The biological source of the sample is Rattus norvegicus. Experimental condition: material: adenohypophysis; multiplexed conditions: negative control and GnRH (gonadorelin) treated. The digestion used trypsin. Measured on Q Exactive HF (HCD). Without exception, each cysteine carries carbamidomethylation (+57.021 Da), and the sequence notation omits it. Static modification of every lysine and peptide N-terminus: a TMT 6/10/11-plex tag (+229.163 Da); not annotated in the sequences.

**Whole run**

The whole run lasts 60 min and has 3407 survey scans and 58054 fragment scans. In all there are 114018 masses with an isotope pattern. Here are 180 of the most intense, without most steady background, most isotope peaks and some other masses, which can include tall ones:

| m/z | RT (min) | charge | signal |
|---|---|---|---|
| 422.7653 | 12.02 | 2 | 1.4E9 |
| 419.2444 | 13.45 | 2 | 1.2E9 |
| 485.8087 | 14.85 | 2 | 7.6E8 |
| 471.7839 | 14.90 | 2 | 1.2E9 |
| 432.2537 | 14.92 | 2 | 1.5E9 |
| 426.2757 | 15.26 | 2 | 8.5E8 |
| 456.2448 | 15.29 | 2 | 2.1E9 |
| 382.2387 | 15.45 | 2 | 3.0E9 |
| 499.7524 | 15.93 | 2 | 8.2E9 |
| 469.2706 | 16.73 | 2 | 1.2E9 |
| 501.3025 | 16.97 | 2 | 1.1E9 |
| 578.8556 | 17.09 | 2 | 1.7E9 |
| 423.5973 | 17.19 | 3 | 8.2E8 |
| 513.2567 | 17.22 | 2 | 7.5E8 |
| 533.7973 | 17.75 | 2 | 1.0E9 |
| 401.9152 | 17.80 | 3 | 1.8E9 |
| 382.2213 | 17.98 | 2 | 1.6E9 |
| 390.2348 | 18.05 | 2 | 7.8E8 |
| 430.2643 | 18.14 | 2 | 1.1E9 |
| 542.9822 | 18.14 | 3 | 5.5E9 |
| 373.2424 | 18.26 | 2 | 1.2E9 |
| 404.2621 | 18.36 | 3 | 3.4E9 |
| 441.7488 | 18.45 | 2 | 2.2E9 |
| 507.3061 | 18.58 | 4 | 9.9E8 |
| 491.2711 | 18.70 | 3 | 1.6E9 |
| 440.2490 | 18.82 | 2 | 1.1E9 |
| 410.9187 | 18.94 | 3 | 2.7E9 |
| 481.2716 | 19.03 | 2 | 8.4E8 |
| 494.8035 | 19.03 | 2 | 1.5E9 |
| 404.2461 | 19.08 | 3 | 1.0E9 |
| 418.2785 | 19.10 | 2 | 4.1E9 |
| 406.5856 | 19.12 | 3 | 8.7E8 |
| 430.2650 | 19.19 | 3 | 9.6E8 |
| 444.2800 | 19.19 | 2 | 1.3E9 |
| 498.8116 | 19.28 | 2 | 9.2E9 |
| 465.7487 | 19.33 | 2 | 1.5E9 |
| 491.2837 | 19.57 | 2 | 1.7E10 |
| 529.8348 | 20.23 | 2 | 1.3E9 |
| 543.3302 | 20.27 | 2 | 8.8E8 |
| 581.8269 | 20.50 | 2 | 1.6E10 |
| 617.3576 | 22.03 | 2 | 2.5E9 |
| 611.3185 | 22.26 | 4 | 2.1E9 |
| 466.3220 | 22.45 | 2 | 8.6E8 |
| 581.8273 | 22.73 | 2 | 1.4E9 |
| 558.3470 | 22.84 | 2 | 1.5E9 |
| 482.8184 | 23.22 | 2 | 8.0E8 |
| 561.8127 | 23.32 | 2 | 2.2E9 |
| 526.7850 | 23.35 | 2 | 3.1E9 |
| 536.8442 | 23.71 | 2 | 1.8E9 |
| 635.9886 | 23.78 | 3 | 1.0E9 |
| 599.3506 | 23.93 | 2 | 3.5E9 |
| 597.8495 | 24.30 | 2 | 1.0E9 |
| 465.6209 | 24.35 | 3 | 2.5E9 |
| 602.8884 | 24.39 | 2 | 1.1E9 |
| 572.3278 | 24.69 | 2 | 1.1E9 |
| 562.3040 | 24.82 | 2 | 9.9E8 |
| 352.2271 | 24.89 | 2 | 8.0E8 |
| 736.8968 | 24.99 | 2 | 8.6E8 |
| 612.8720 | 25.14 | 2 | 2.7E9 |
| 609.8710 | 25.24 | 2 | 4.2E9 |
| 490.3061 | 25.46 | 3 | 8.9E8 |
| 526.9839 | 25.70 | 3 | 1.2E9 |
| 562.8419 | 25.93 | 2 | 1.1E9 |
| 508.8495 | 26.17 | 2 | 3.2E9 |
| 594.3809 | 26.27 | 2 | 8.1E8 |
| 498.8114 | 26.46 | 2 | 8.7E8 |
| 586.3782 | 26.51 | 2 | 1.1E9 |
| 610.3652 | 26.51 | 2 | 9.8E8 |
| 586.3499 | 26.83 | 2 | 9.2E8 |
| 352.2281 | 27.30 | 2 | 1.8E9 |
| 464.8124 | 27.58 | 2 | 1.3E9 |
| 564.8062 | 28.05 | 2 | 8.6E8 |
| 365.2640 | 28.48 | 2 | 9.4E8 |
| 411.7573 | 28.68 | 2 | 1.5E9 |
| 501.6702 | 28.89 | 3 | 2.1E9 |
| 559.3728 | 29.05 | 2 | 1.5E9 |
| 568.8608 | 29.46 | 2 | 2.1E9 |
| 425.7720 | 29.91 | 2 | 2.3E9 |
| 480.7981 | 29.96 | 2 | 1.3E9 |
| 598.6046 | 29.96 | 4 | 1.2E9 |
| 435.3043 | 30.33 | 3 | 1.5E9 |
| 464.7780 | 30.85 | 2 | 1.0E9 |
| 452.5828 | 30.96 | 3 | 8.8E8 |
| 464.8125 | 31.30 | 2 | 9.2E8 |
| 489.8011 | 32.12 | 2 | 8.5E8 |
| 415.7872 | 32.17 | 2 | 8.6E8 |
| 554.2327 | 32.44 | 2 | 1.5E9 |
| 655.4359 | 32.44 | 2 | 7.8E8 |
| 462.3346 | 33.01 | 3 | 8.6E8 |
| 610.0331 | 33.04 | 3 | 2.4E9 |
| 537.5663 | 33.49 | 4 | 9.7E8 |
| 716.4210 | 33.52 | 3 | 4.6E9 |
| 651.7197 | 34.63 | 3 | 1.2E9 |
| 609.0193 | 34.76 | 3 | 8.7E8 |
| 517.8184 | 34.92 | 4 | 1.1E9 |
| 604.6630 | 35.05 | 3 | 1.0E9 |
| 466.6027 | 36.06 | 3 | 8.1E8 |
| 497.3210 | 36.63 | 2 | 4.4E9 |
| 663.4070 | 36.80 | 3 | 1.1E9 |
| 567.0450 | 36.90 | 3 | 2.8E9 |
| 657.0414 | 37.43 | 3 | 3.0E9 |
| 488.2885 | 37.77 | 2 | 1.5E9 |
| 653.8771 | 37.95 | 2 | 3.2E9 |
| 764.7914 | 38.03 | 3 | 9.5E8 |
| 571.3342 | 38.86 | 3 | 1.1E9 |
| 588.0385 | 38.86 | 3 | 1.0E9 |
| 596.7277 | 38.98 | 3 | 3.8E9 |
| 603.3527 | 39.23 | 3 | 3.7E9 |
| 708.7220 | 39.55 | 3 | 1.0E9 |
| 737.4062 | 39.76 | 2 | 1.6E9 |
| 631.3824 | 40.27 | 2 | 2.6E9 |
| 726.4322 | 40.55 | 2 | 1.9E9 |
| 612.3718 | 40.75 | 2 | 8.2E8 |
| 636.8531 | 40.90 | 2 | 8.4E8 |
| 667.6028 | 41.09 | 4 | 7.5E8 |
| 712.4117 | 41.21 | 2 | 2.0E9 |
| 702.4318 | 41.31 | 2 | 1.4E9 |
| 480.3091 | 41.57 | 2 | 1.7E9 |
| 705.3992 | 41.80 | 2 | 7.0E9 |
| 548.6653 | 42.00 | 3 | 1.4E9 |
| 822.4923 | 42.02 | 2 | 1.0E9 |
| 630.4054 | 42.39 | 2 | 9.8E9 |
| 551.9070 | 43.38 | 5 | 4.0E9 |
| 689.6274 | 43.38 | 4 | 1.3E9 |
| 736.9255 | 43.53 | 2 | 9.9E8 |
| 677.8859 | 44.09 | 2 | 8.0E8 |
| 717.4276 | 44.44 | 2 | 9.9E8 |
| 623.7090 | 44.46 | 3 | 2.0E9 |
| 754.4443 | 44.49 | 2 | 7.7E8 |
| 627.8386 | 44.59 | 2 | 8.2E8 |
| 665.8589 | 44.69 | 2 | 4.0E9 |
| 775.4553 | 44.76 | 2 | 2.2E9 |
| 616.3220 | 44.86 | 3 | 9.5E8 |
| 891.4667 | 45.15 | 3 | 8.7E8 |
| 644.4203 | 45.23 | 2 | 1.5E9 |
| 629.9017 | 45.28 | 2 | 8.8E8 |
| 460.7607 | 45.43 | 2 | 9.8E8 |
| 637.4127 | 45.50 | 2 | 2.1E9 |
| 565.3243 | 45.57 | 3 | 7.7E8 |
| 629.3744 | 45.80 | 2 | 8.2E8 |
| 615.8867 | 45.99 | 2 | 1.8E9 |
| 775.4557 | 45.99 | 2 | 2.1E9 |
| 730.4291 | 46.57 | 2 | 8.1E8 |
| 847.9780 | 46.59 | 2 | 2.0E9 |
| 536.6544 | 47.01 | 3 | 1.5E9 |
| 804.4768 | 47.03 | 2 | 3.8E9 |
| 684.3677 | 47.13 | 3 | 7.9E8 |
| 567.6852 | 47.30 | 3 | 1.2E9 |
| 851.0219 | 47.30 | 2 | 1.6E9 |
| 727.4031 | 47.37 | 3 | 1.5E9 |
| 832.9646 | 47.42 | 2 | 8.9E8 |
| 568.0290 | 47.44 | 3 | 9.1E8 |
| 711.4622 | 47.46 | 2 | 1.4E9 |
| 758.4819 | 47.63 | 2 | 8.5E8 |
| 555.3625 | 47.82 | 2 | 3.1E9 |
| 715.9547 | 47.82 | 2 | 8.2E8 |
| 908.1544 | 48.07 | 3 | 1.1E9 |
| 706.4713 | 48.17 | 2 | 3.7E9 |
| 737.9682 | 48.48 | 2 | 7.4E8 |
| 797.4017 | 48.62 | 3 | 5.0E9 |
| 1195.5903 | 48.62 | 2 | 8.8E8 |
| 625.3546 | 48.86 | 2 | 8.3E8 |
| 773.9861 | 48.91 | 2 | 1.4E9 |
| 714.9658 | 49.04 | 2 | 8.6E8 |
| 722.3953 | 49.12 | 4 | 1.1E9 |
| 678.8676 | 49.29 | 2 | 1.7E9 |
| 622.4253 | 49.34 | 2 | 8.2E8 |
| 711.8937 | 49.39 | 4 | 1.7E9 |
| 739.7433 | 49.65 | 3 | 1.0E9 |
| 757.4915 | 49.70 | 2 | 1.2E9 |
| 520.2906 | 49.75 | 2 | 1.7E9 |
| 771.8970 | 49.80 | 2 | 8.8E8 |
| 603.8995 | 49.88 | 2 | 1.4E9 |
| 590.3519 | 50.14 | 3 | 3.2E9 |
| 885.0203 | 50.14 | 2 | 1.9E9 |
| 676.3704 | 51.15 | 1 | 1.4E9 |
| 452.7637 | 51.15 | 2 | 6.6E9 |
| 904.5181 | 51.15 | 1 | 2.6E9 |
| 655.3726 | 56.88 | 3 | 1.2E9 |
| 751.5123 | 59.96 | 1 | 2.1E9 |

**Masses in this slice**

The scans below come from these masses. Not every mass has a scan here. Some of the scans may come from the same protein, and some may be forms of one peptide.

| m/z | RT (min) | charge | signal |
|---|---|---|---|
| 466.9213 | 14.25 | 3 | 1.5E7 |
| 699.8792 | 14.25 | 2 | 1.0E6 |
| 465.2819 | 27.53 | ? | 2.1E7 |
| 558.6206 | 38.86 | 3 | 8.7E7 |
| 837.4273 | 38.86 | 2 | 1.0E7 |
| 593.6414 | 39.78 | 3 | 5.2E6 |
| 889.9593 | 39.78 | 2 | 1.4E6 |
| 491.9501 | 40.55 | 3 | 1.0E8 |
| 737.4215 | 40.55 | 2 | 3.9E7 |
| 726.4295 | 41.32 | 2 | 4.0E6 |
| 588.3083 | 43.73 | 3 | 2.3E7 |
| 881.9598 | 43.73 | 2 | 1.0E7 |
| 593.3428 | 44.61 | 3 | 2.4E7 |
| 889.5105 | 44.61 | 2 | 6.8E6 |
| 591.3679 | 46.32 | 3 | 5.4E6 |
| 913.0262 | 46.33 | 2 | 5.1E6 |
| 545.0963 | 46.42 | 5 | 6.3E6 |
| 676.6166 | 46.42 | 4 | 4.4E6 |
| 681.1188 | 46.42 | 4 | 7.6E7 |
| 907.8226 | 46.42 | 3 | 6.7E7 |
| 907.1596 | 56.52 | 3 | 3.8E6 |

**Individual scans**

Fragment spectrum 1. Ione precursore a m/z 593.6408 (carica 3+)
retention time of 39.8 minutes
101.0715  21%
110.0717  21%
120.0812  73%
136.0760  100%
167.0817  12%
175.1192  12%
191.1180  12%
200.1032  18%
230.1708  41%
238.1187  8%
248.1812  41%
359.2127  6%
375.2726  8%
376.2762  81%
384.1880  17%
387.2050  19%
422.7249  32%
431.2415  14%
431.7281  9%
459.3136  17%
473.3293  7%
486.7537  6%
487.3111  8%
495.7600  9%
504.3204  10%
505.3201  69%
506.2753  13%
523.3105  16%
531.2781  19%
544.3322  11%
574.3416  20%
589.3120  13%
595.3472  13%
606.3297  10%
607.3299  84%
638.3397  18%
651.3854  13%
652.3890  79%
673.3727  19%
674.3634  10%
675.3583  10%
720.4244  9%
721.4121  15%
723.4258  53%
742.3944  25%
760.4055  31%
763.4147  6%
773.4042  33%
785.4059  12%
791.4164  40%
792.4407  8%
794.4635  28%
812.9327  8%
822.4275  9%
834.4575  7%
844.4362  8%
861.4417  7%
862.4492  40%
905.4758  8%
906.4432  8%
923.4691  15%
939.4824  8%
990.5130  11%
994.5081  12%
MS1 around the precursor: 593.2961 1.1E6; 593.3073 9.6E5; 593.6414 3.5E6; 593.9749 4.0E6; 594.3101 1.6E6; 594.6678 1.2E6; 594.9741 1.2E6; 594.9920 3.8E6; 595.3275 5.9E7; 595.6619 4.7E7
Peak identities:
376.2762,y1 +K
523.3105,y2 +M(+15.99)
638.3397,y3 +N(+0.98)
785.4059,y4 +F
431.2415,b2 +NS
544.3322,b3 +L
673.3727,b4 +E
760.4055,b5 +S
923.4691,b6 +Y
994.5081,b7 +A
459.3136,y2-CH4SO
574.3416,y3-CH4SO
721.4121,y4-CH4SO
742.3944,b5-H2O
906.4432,b6-NH3
120.0812,imm(F)
136.0760,imm(Y)
230.1708,tag ion
Proposed peptide: NSLESYAFN(+0.98)M(+15.99)K
Conf.: 99%
From: Heat shock cognate 71 kDa protein (Hspa8, P63018)

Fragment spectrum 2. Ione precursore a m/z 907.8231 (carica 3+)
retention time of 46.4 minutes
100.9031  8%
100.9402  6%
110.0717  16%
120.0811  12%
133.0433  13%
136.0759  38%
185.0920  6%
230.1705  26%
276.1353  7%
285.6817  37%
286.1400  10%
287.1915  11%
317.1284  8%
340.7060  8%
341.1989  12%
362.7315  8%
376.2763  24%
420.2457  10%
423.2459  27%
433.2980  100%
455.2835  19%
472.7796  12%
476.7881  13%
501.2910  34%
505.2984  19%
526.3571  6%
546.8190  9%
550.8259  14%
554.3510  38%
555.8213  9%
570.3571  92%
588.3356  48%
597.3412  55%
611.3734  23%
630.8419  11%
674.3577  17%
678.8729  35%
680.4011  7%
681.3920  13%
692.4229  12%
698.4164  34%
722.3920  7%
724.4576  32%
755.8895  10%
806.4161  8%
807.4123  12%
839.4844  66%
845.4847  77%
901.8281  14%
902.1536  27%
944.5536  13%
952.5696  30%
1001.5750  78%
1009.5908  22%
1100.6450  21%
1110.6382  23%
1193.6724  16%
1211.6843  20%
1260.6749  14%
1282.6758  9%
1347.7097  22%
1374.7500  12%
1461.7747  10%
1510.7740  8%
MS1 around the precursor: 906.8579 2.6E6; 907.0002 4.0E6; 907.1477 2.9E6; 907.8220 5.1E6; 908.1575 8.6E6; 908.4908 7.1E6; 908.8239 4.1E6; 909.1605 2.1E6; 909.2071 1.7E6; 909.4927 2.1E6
Peak identities:
376.2763,y1 +K
433.2980,y2 +G
570.3571,y3 +H
285.6817,y3²⁺
698.4164,y4 +Q
845.4847,y5 +F
423.2459,y5²⁺
944.5536,y6 +V
472.7796,y6²⁺
1001.5750,y7 +G
501.2910,y7²⁺
1100.6450,y8 +V
550.8259,y8²⁺
1260.6749,y9 +C
630.8419,y9²⁺
1347.7097,y10 +S
674.3577,y10²⁺
1510.7740,y11 +Y
755.8895,y11²⁺
806.4161,y12²⁺ +T
287.1915,b1 +G
455.2835,b3 +PA
554.3510,b4 +V
611.3734,b5 +G
724.4576,b6 +I
839.4844,b7 +D
952.5696,b8 +L
1009.5908,b9 +G
1110.6382,b10 +T
1211.6843,b11 +T
1374.7500,b12 +Y
1461.7747,b13 +S
680.4011,y4-H2O
681.3920,y4-NH3
341.1989,y4-NH3²⁺
1193.6724,b11-H2O
526.3571,a4
902.1536,precursor-NH3³⁺
276.1353,int FQ
286.1400,int GID
317.1284,int CVG
110.0717,imm(H)
120.0811,imm(F)
133.0433,imm(C(cam))
136.0759,imm(Y)
230.1705,tag ion
Proposed peptide: GPAVGIDLGTTYSCVGVFQHGK
Conf.: 99%
From: Heat shock cognate 71 kDa protein (Hspa8, P63018)

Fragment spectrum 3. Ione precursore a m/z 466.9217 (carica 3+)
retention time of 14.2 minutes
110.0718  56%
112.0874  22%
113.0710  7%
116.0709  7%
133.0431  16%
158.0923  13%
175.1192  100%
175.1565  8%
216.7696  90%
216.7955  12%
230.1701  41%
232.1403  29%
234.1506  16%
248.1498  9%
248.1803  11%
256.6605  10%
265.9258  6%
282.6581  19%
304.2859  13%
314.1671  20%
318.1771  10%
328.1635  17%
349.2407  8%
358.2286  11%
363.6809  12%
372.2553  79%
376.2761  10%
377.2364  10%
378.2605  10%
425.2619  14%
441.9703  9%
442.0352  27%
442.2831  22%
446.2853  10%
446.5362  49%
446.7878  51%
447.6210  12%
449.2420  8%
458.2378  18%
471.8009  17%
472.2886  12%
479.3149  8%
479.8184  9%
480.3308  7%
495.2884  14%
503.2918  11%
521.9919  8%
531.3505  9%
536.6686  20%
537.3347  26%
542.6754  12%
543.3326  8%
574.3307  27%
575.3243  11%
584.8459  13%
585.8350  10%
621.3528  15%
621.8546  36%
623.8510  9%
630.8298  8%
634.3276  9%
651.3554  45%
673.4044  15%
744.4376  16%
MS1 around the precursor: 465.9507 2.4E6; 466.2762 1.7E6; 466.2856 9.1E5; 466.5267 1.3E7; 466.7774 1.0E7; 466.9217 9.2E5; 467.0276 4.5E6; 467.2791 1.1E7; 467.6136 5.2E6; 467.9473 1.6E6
Peak identities:
175.1192,y1 +R
503.2918,y4 +INT
574.3307,y5 +A
673.4044,y6 +V
744.4376,y7 +A
358.2286,b2 +AG
495.2884,b3 +H
248.1498,b3²⁺
328.1635,b4²⁺ +C
363.6809,b5²⁺ +A
158.0923,y1-NH3
110.0718,imm(H)
112.0874,imm(R-NH3)
133.0431,imm(C(cam))
230.1701,tag ion
Proposed peptide: AGHCAVAINTR
Conf.: 99%
From: Host cell factor 1 (Hcfc1, D3ZN95)

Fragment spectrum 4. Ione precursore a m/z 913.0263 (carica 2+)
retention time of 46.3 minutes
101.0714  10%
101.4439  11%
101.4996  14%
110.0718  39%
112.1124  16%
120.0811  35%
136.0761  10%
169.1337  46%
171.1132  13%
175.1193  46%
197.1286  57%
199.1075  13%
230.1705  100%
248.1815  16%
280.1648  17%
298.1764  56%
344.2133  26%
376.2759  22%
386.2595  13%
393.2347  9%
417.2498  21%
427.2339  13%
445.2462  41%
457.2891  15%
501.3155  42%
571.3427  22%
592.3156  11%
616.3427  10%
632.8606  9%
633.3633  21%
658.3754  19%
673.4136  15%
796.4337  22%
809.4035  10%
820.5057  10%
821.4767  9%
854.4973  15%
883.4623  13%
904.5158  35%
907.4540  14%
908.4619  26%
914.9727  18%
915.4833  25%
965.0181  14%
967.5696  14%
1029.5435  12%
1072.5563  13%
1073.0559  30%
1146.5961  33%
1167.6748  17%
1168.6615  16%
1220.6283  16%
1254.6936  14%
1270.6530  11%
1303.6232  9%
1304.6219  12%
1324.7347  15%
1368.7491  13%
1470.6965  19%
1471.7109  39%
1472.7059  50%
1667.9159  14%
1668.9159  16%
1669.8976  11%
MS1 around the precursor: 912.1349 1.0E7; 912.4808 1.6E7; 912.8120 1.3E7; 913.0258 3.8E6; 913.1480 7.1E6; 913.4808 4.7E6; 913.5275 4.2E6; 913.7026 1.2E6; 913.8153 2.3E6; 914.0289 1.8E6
Peak identities:
175.1193,y1 +R
501.3155,y4 +NVI
616.3427,y5 +D
1167.6748,y10
1368.7491,y12 +NS
344.2133,b1 +N
571.3427,b3 +LN
658.3754,b4 +S
854.4973,b6 +PV
967.5696,b7 +L
1324.7347,b10 +LED
904.5158,precursor-NH3²⁺
230.1705,tag ion
Proposed peptide: NLNSPVLLEDNVIR
Conf.: 99%
From: Similar to GPI7 (Predicted) (Pigg, A6KPG3)

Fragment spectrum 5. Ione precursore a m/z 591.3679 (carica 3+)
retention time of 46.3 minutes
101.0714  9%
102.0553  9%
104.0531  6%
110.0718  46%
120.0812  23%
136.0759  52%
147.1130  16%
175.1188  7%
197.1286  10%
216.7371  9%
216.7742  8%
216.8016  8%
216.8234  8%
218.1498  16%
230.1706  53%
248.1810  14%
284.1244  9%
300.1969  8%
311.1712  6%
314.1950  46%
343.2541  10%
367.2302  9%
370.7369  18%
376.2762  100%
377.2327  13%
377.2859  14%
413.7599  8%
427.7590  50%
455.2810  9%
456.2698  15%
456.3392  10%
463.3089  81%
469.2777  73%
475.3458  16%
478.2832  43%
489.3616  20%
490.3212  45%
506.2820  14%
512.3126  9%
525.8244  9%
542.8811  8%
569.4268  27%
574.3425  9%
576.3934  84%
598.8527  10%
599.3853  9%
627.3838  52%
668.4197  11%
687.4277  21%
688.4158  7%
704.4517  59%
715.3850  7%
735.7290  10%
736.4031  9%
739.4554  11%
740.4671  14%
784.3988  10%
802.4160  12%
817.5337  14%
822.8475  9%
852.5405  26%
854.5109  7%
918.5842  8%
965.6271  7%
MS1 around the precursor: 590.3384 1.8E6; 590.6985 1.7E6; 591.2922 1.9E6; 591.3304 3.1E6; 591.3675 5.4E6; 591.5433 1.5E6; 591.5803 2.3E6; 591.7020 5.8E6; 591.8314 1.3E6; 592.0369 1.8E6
Peak identities:
376.2762,y1 +K
463.3089,y2 +S
576.3934,y3 +L
704.4517,y4 +Q
817.5337,y5 +L
918.5842,y6 +T
490.3212,b2 +FL
627.3838,b3 +H
314.1950,b3²⁺
740.4671,b4 +L
370.7369,b4²⁺
854.5109,b5 +N
427.7590,b5²⁺
478.2832,b6²⁺ +T
598.8527,b8²⁺ +LQ
687.4277,y4-NH3
469.2777,b6-H2O²⁺
525.8244,b7-H2O²⁺
599.3853,a3
101.0714,imm(Q)
110.0718,imm(H)
120.0812,imm(F)
230.1706,tag ion
Proposed peptide: FLHLNTLQLSK
Conf.: 99%
From: Similar to GPI7 (Predicted) (Pigg, A6KPG3)

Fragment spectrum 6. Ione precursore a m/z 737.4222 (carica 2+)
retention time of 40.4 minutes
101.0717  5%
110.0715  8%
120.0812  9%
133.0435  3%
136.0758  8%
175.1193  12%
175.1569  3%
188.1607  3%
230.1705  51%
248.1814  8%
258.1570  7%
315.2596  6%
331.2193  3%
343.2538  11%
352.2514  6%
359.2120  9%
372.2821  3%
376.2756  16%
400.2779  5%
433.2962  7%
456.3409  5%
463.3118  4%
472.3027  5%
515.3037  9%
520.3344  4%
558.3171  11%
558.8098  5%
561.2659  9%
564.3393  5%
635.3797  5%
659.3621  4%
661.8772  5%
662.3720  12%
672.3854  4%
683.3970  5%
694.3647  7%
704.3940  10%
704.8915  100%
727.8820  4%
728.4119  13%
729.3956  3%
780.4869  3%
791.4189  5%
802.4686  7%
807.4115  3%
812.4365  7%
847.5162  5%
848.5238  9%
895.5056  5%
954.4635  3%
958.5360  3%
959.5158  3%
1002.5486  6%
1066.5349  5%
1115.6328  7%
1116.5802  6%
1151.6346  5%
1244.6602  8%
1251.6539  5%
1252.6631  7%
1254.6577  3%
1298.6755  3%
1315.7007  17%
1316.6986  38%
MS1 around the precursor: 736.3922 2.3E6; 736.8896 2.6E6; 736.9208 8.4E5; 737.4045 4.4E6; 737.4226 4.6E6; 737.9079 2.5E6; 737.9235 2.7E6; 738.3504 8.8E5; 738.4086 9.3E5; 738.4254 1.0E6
Peak identities:
376.2756,y1 +K
433.2962,y2 +G
780.4869,y5 +AYL
1002.5486,y7 +AE(+21.98)
1115.6328,y8 +I
558.3171,y8²⁺
359.2120,b1 +E
472.3027,b2 +I
694.3647,b4 +AE(+21.98)
331.2193,a1
728.4119,precursor-H2O²⁺
136.0758,imm(Y)
230.1705,tag ion
Proposed peptide: EIAEAYLGK with a sodium ion in place of a proton (+21.982 Da) (unlocalised)
Conf.: 90%
From: Heat shock cognate 71 kDa protein (Hspa8, P63018)

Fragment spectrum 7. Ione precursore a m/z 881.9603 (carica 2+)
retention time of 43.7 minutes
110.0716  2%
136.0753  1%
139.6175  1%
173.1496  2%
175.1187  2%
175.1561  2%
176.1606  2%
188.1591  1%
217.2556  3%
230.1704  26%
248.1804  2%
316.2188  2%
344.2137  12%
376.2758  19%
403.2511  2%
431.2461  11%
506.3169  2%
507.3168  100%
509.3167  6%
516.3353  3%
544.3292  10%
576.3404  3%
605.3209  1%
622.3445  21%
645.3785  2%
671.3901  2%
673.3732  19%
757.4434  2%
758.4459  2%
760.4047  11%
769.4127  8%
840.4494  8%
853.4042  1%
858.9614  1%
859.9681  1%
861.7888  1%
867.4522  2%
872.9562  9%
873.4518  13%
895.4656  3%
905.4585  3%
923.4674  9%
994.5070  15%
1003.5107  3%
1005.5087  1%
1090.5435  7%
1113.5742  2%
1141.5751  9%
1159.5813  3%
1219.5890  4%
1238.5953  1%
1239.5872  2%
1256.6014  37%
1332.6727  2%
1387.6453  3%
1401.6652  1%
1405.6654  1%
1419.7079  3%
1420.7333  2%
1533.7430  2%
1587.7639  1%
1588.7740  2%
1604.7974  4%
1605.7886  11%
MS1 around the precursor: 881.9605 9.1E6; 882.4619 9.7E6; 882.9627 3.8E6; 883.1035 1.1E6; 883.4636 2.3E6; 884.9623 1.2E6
Compared with scan 1, the neutral mass is about 15.99 Da lighter. Shared peaks include that scan's b2, b3, b4, b5, b6, b7 and y1. Shifted by that mass: scan 1's y2 to 507.3168, y3 to 622.3445, y4 to 769.4127.
Peak identities:
376.2758,y1 +K
507.3168,y2 +M
622.3445,y3 +N(+0.98)
769.4127,y4 +F
840.4494,y5 +A
1003.5107,y6 +Y
1090.5435,y7 +S
1219.5890,y8 +E
1332.6727,y9 +L
1419.7079,y10 +S
344.2137,b1 +N
431.2461,b2 +S
544.3292,b3 +L
673.3732,b4 +E
760.4047,b5 +S
923.4674,b6 +Y
994.5070,b7 +A
1141.5751,b8 +F
1256.6014,b9 +N(+0.98)
1387.6453,b10 +M
605.3209,y3-NH3
905.4585,b6-H2O
1238.5953,b9-H2O
316.2188,a1
403.2511,a2
516.3353,a3
645.3785,a4
1113.5742,a8
872.9562,precursor-H2O²⁺
873.4518,precursor-NH3²⁺
136.0753,imm(Y)
230.1704,tag ion
Proposed peptide: NSLESYAFN(+0.98)MK
Conf.: 99%
From: Heat shock cognate 71 kDa protein (Hspa8, P63018)

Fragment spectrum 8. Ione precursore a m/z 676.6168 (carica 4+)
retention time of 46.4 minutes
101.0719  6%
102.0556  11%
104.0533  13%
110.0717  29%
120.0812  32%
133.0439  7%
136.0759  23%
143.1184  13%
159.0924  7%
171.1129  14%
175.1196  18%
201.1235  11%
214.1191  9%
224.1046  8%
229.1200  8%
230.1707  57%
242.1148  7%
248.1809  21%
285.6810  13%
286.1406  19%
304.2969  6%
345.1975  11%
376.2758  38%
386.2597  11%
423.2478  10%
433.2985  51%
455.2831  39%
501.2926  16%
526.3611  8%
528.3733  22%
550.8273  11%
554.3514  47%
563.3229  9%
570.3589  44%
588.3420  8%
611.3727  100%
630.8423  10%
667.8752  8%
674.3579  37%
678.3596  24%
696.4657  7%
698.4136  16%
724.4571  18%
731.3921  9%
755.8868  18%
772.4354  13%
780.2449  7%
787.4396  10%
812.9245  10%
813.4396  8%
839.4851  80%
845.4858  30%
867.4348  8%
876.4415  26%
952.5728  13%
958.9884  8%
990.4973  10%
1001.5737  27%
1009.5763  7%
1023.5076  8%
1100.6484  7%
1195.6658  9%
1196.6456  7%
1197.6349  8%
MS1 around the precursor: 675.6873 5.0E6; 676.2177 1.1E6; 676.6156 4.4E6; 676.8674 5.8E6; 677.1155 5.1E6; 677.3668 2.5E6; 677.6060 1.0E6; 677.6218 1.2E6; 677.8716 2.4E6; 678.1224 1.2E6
Peak identities:
376.2758,y1 +K
433.2985,y2 +G
570.3589,y3 +H
285.6810,y3²⁺
698.4136,y4 +Q
845.4858,y5 +F
423.2478,y5²⁺
1001.5737,y7 +GV
501.2926,y7²⁺
1100.6484,y8 +V
550.8273,y8²⁺
630.8423,y9²⁺ +C
674.3579,y10²⁺ +S
755.8868,y11²⁺ +Y
876.4415,y14²⁺ +GTT(-18.01)
990.4973,y16²⁺ +DL
455.2831,b3 +GPA
554.3514,b4 +V
611.3727,b5 +G
724.4571,b6 +I
839.4851,b7 +D
952.5728,b8 +L
867.4348,y14-H2O²⁺
696.4657,a6
143.1184,int AV-CO
171.1129,int AV
201.1235,int ID-CO
224.1046,int GTT(-18.01)-H2O
229.1200,int ID
242.1148,int GTT(-18.01)
286.1406,int GID
101.0719,imm(Q)
110.0717,imm(H)
120.0812,imm(F)
133.0439,imm(C(cam))
136.0759,imm(Y)
230.1707,tag ion
Proposed peptide: GPAVGIDLGTT(-18.01)YSCVGVFQHGK
Conf.: 45%
Could also be: GPAVGIDLGT(-18.01)TYSCVGVFQHGK (45%)
From: Heat shock cognate 71 kDa protein (Hspa8, P63018)

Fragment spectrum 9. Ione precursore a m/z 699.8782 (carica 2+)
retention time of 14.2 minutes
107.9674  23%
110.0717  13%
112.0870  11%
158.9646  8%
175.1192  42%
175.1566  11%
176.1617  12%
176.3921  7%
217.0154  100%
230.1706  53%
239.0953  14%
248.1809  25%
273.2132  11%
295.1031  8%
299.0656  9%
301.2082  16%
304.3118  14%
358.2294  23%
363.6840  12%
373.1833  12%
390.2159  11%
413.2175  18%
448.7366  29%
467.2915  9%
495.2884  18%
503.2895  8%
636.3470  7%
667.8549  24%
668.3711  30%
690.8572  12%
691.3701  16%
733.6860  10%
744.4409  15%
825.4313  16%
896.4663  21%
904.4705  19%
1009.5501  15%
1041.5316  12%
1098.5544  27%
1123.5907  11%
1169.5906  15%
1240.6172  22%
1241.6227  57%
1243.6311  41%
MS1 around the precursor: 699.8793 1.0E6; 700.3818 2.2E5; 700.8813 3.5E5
The same neutral mass as scan 3, in a different charge state and at about the same time. The peaks in common include scan 3's b2, b3, b5²⁺, y1, y4 and y7.
Peak identities:
175.1192,y1 +R
390.2159,y3 +NT
503.2895,y4 +I
744.4409,y7 +AVA
904.4705,y8 +C
1041.5316,y9 +H
1098.5544,y10 +G
301.2082,b1 +A
358.2294,b2 +G
495.2884,b3 +H
363.6840,b5²⁺ +CA
825.4313,b6 +V
413.2175,b6²⁺
896.4663,b7 +A
448.7366,b7²⁺
1009.5501,b8 +I
1123.5907,b9 +N
373.1833,y3-NH3
273.2132,a1
467.2915,a3
691.3701,precursor-NH3²⁺
110.0717,imm(H)
112.0870,imm(R-NH3)
230.1706,tag ion
Proposed peptide: AGHCAVAINTR
Conf.: 99%
From: Host cell factor 1 (Hcfc1, D3ZN95)

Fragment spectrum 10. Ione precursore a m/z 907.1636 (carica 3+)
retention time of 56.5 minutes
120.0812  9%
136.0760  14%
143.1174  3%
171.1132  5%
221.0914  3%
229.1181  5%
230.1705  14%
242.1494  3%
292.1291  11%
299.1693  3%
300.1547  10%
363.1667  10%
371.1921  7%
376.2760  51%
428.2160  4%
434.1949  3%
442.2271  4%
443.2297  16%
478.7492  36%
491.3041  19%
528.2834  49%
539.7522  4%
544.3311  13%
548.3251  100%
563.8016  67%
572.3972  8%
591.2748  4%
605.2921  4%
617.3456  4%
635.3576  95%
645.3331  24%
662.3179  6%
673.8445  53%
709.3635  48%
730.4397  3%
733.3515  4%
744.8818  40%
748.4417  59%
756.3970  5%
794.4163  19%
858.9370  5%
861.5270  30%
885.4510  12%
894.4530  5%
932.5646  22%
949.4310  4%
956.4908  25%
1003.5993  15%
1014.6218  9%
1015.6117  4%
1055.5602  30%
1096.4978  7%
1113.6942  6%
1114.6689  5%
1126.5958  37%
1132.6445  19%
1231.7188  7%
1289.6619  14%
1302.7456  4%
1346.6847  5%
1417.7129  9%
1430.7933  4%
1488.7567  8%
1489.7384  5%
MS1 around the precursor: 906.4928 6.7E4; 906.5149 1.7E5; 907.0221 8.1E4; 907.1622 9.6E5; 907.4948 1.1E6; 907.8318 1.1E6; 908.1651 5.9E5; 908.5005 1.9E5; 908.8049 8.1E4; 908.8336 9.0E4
Peak identities:
376.2760,y1 +K
491.3041,y2 +D
548.3251,y3 +G
635.3576,y4 +S
748.4417,y5 +L
861.5270,y6 +I
932.5646,y7 +A
1003.5993,y8 +A
1132.6445,y9 +Q(+0.98)
1231.7188,y10 +V
1302.7456,y11 +A
544.3311,b3 +SIN
885.4510,b6 +PDE
956.4908,b7 +A
1055.5602,b8 +V
1126.5958,b9 +A
1289.6619,b10 +Y
1346.6847,b11 +G
1417.7129,b12 +A
1488.7567,b13 +A
617.3456,y4-H2O
143.1174,int AV-CO
171.1132,int AV
221.0914,int YG
229.1181,int VQ(+0.98)
242.1494,int AVA
292.1291,int AYG
299.1693,int GAAV
300.1547,int EAV
363.1667,int AYGA
371.1921,int EAVA
136.0760,imm(Y)
230.1705,tag ion
Proposed peptide: SINPDEAVAYGAAVQ(+0.98)AAILSGDK
Conf.: 90%
From: Heat shock cognate 71 kDa protein (Hspa8, P63018)

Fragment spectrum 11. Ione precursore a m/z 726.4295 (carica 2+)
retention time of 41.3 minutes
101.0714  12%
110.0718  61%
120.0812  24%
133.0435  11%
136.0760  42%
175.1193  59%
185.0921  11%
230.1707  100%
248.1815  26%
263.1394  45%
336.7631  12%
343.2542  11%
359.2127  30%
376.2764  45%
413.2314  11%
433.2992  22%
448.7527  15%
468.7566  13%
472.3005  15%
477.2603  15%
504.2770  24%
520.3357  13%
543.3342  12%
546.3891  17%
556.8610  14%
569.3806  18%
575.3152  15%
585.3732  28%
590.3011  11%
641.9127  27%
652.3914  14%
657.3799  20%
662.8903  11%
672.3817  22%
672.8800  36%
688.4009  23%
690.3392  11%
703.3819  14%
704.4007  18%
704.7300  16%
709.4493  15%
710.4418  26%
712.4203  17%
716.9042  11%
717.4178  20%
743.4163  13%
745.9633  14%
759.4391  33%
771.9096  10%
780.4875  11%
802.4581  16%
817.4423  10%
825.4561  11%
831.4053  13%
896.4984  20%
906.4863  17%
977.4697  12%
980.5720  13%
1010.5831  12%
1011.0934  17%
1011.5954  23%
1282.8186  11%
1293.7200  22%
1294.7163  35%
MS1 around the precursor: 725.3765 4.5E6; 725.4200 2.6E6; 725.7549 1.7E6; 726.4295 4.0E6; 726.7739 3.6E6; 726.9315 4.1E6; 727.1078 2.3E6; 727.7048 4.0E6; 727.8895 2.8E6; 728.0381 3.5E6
Against scan 6, the neutral mass is about 21.99 Da lighter. The peaks in common include that scan's b1, b2, y1, y2 and y5. Shifted by that mass: that scan's b4 to 672.3817, y7 to 980.5720.
Peak identities:
376.2764,y1 +K
433.2992,y2 +G
546.3891,y3 +L
709.4493,y4 +Y
780.4875,y5 +A
980.5720,y7 +AE
359.2127,b1 +E
472.3005,b2 +I
543.3342,b3 +A
672.3817,b4 +E
743.4163,b5 +A
906.4863,b6 +Y
717.4178,precursor-H2O²⁺
136.0760,imm(Y)
230.1707,tag ion
Proposed peptide: EIAEAYLGK
Conf.: 99%
From: Heat shock cognate 71 kDa protein (Hspa8, P63018)
Likely also present: KLPSVEGLHAIVVSDR (3+), giving y1 175.1193, y5 575.3152, y6 688.4009, y7 759.4391, y8 896.4984, b8 1282.8186, y12 1294.7163

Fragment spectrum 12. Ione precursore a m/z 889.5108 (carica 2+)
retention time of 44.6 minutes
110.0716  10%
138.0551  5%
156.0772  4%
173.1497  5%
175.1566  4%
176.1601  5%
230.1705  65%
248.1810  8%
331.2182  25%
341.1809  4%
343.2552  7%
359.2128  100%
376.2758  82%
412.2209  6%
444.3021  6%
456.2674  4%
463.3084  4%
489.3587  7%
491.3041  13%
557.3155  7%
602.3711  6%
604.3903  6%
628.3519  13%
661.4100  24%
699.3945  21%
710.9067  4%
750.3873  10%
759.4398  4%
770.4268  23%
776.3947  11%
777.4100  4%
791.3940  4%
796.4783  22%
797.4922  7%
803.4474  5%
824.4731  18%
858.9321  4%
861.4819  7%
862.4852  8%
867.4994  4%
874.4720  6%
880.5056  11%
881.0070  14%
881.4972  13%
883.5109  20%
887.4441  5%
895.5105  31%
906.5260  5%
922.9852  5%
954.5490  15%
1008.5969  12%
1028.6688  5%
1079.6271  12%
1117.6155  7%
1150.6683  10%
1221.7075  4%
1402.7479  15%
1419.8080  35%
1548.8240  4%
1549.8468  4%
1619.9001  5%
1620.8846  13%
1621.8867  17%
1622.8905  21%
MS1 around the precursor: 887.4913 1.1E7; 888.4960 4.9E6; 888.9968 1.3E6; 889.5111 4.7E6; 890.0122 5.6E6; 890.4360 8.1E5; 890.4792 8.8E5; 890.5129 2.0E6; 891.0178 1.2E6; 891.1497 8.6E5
Peak identities:
376.2758,y1 +K
491.3041,y2 +D
604.3903,y3 +L
661.4100,y4 +G
824.4731,y5 +Y
895.5105,y6 +A
1008.5969,y7 +I
1079.6271,y8 +A
1150.6683,y9 +A
1221.7075,y10 +A
1419.8080,y12 +PT
359.2128,b1 +E
456.2674,b2 +P
557.3155,b3 +T
628.3519,b4 +A
699.3945,b5 +A
770.4268,b6 +A
883.5109,b7 +I
954.5490,b8 +A
1117.6155,b9 +Y
1402.7479,b12 +GLD
331.2182,a1
880.5056,precursor-H2O²⁺
341.1809,int PTAA
412.2209,int PTAAA
230.1705,tag ion
881.0070,precursor-H2O²⁺ M+1
Proposed peptide: EPTAAAIAYGLDK
Conf.: 75%
Could also be: EPTAAALAYGLDK (25%)
From: Heat shock cognate 71 kDa protein (Hspa8, P63018) (or a close relative)

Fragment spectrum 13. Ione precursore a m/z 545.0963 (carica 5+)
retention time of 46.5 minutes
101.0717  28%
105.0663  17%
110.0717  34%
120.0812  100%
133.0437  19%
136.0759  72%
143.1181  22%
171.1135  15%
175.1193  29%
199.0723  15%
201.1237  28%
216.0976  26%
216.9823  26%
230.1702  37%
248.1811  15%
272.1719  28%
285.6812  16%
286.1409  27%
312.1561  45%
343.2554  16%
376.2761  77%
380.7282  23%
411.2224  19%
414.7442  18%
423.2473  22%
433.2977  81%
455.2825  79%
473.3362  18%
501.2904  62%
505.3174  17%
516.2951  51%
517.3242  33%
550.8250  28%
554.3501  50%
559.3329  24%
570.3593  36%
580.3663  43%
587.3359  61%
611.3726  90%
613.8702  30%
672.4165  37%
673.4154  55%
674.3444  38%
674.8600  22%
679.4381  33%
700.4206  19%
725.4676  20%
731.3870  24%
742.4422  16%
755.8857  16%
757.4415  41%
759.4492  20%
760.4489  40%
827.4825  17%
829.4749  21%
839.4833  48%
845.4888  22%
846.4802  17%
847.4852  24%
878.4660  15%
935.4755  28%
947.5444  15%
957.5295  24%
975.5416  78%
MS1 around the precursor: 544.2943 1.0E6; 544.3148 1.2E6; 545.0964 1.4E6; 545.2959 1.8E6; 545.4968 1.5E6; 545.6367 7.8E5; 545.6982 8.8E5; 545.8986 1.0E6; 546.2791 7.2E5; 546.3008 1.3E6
Same neutral mass as scan 2, at another charge and at about the same time. Recurring here: scan 2's y2, y3, y3²⁺, y5, y5²⁺, y7²⁺, y8²⁺ and y11²⁺.
Peak identities:
376.2761,y1 +K
433.2977,y2 +G
570.3593,y3 +H
285.6812,y3²⁺
845.4888,y5 +FQ
423.2473,y5²⁺
501.2904,y7²⁺ +GV
550.8250,y8²⁺ +V
755.8857,y11²⁺ +YSC
455.2825,b3 +GPA
554.3501,b4 +V
611.3726,b5 +G
839.4833,b7 +ID
143.1181,int AV-CO
171.1135,int AV
286.1409,int GID
101.0717,imm(Q)
110.0717,imm(H)
120.0812,imm(F)
133.0437,imm(C(cam))
136.0759,imm(Y)
230.1702,tag ion
Proposed peptide: GPAVGIDLGTTYSCVGVFQHGK
Conf.: 99%
From: Heat shock cognate 71 kDa protein (Hspa8, P63018)

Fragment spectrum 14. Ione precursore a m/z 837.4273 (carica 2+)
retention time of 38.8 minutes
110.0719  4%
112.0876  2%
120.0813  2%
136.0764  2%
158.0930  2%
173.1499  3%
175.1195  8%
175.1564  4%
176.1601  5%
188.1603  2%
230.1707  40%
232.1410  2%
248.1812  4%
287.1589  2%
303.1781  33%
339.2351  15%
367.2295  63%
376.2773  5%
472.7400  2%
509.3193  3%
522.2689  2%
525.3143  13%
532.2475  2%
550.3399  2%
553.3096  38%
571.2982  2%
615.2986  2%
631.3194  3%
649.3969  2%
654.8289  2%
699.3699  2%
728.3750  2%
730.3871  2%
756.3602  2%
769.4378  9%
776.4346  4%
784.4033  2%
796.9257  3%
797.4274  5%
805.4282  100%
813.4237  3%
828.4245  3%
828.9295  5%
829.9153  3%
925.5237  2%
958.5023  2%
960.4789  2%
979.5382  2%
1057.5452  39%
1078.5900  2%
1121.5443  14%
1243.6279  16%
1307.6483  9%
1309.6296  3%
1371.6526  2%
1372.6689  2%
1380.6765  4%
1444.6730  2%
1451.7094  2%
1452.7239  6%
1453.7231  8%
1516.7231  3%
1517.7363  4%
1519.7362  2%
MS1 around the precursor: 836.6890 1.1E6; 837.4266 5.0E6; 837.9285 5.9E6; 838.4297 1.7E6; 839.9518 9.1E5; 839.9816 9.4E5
Peak identities:
175.1195,y1 +R
232.1410,y2 +G
303.1781,y3 +A
532.2475,y5 +ND
631.3194,y6 +V
730.3871,y7 +V
1121.5443,y10 +PFM(+15.99)
367.2295,b1 +H
553.3096,b2 +W
797.4274,b4 +PF
522.2689,b6²⁺ +M(+15.99)V
158.0930,y1-NH3
813.4237,y8-CH4SO
1057.5452,y10-CH4SO
1243.6279,y11-CH4SO
979.5382,b6-CH4SO
339.2351,a1
525.3143,a2
769.4378,a4
805.4282,precursor-CH4SO²⁺
828.4245,precursor-H2O²⁺
110.0719,imm(H)
112.0876,imm(R-NH3)
120.0813,imm(F)
230.1707,tag ion
828.9295,precursor-H2O²⁺ M+1
Proposed peptide: HWPFM(+15.99)VVNDAGR
Conf.: 95%
From: Heat shock cognate 71 kDa protein (Hspa8, P63018)

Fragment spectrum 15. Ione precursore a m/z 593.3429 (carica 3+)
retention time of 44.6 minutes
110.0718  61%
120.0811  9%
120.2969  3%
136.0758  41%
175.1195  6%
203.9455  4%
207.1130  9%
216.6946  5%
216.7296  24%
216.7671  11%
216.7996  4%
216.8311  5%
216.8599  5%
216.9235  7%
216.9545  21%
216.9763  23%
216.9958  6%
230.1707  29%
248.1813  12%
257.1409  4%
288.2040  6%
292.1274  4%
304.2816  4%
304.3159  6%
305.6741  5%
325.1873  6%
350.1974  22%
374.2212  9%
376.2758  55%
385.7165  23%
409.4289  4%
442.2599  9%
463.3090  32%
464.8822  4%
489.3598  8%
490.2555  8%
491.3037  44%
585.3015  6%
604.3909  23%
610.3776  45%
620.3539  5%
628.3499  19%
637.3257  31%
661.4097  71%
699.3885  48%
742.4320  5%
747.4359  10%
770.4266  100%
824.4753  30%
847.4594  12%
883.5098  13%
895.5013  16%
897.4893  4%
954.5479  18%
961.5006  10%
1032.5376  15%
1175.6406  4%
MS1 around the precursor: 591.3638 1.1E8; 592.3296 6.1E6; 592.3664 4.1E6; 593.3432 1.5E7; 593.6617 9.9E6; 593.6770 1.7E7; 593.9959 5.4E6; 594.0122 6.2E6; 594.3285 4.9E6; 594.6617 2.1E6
Peak identities:
376.2758,y1 +K
491.3037,y2 +D
604.3909,y3 +L
661.4097,y4 +G
824.4753,y5 +Y
628.3499,b4
699.3885,b5 +A
770.4266,b6 +A
883.5098,b7 +I
954.5479,b8 +A
742.4320,a6
292.1274,int AYG
136.0758,imm(Y)
230.1707,tag ion
Proposed peptide: EPTAAAIAYGLDK
Conf.: 75%
Could also be: EPTAAALAYGLDK (25%)
From: Heat shock cognate 71 kDa protein (Hspa8, P63018) (or a close relative)

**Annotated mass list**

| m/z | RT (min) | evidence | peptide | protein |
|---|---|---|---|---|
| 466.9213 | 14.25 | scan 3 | AGHCAVAINTR | Hcfc1 |
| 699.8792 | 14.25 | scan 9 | AGHCAVAINTR | Hcfc1 |
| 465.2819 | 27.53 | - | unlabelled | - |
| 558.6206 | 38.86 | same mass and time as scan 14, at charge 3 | HWPFM(+15.99)VVNDAGR | Hspa8 |
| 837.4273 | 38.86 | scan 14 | HWPFM(+15.99)VVNDAGR | Hspa8 |
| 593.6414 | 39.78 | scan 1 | NSLESYAFN(+0.98)M(+15.99)K | Hspa8 |
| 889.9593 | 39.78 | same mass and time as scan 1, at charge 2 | NSLESYAFN(+0.98)M(+15.99)K | Hspa8 |
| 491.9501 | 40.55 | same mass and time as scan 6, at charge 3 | EIAEAYLGK + a sodium ion in place of a proton (+21.982 Da) (site open) | Hspa8 |
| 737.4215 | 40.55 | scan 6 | EIAEAYLGK plus a sodium ion in place of a proton (+21.982 Da), site not determined | Hspa8 |
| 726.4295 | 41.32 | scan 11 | EIAEAYLGK | Hspa8 |
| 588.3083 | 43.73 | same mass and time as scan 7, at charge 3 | NSLESYAFN(+0.98)MK | Hspa8 |
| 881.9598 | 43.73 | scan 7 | NSLESYAFN(+0.98)MK | Hspa8 |
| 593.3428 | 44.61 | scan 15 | EPTAAAIAYGLDK (I or L uncertain) | Hspa8 (or a close relative) |
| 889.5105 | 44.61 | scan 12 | EPTAAAIAYGLDK (I or L uncertain) | Hspa8 (or a close relative) |
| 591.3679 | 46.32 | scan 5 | FLHLNTLQLSK | Pigg |
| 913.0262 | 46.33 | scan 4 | NLNSPVLLEDNVIR | Pigg |
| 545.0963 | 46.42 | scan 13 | GPAVGIDLGTTYSCVGVFQHGK | Hspa8 |
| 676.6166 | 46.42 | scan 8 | GPAVGIDLGTT(-18.01)YSCVGVFQHGK (site uncertain) | Hspa8 |
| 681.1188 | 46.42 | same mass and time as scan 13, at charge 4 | GPAVGIDLGTTYSCVGVFQHGK | Hspa8 |
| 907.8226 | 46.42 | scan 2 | GPAVGIDLGTTYSCVGVFQHGK | Hspa8 |
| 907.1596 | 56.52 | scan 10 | SINPDEAVAYGAAVQ(+0.98)AAILSGDK | Hspa8 |

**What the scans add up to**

- Scans 1, 2, 6, 7, 8, 10, 11, 12, 13, 14 and 15: 6 peptides of Heat shock cognate 71 kDa protein (Hspa8, P63018). These scans cover residues 4-25, 89-100, 129-137, 175-187, 362-384 and 540-550 of its 646 residues. 1 of the peptides could also come from a close relative.
- Scans 4 and 5: 2 peptides of Similar to GPI7 (Predicted) (Pigg, A6KPG3). These scans cover residues 136-149 and 350-360 of its 1013 residues.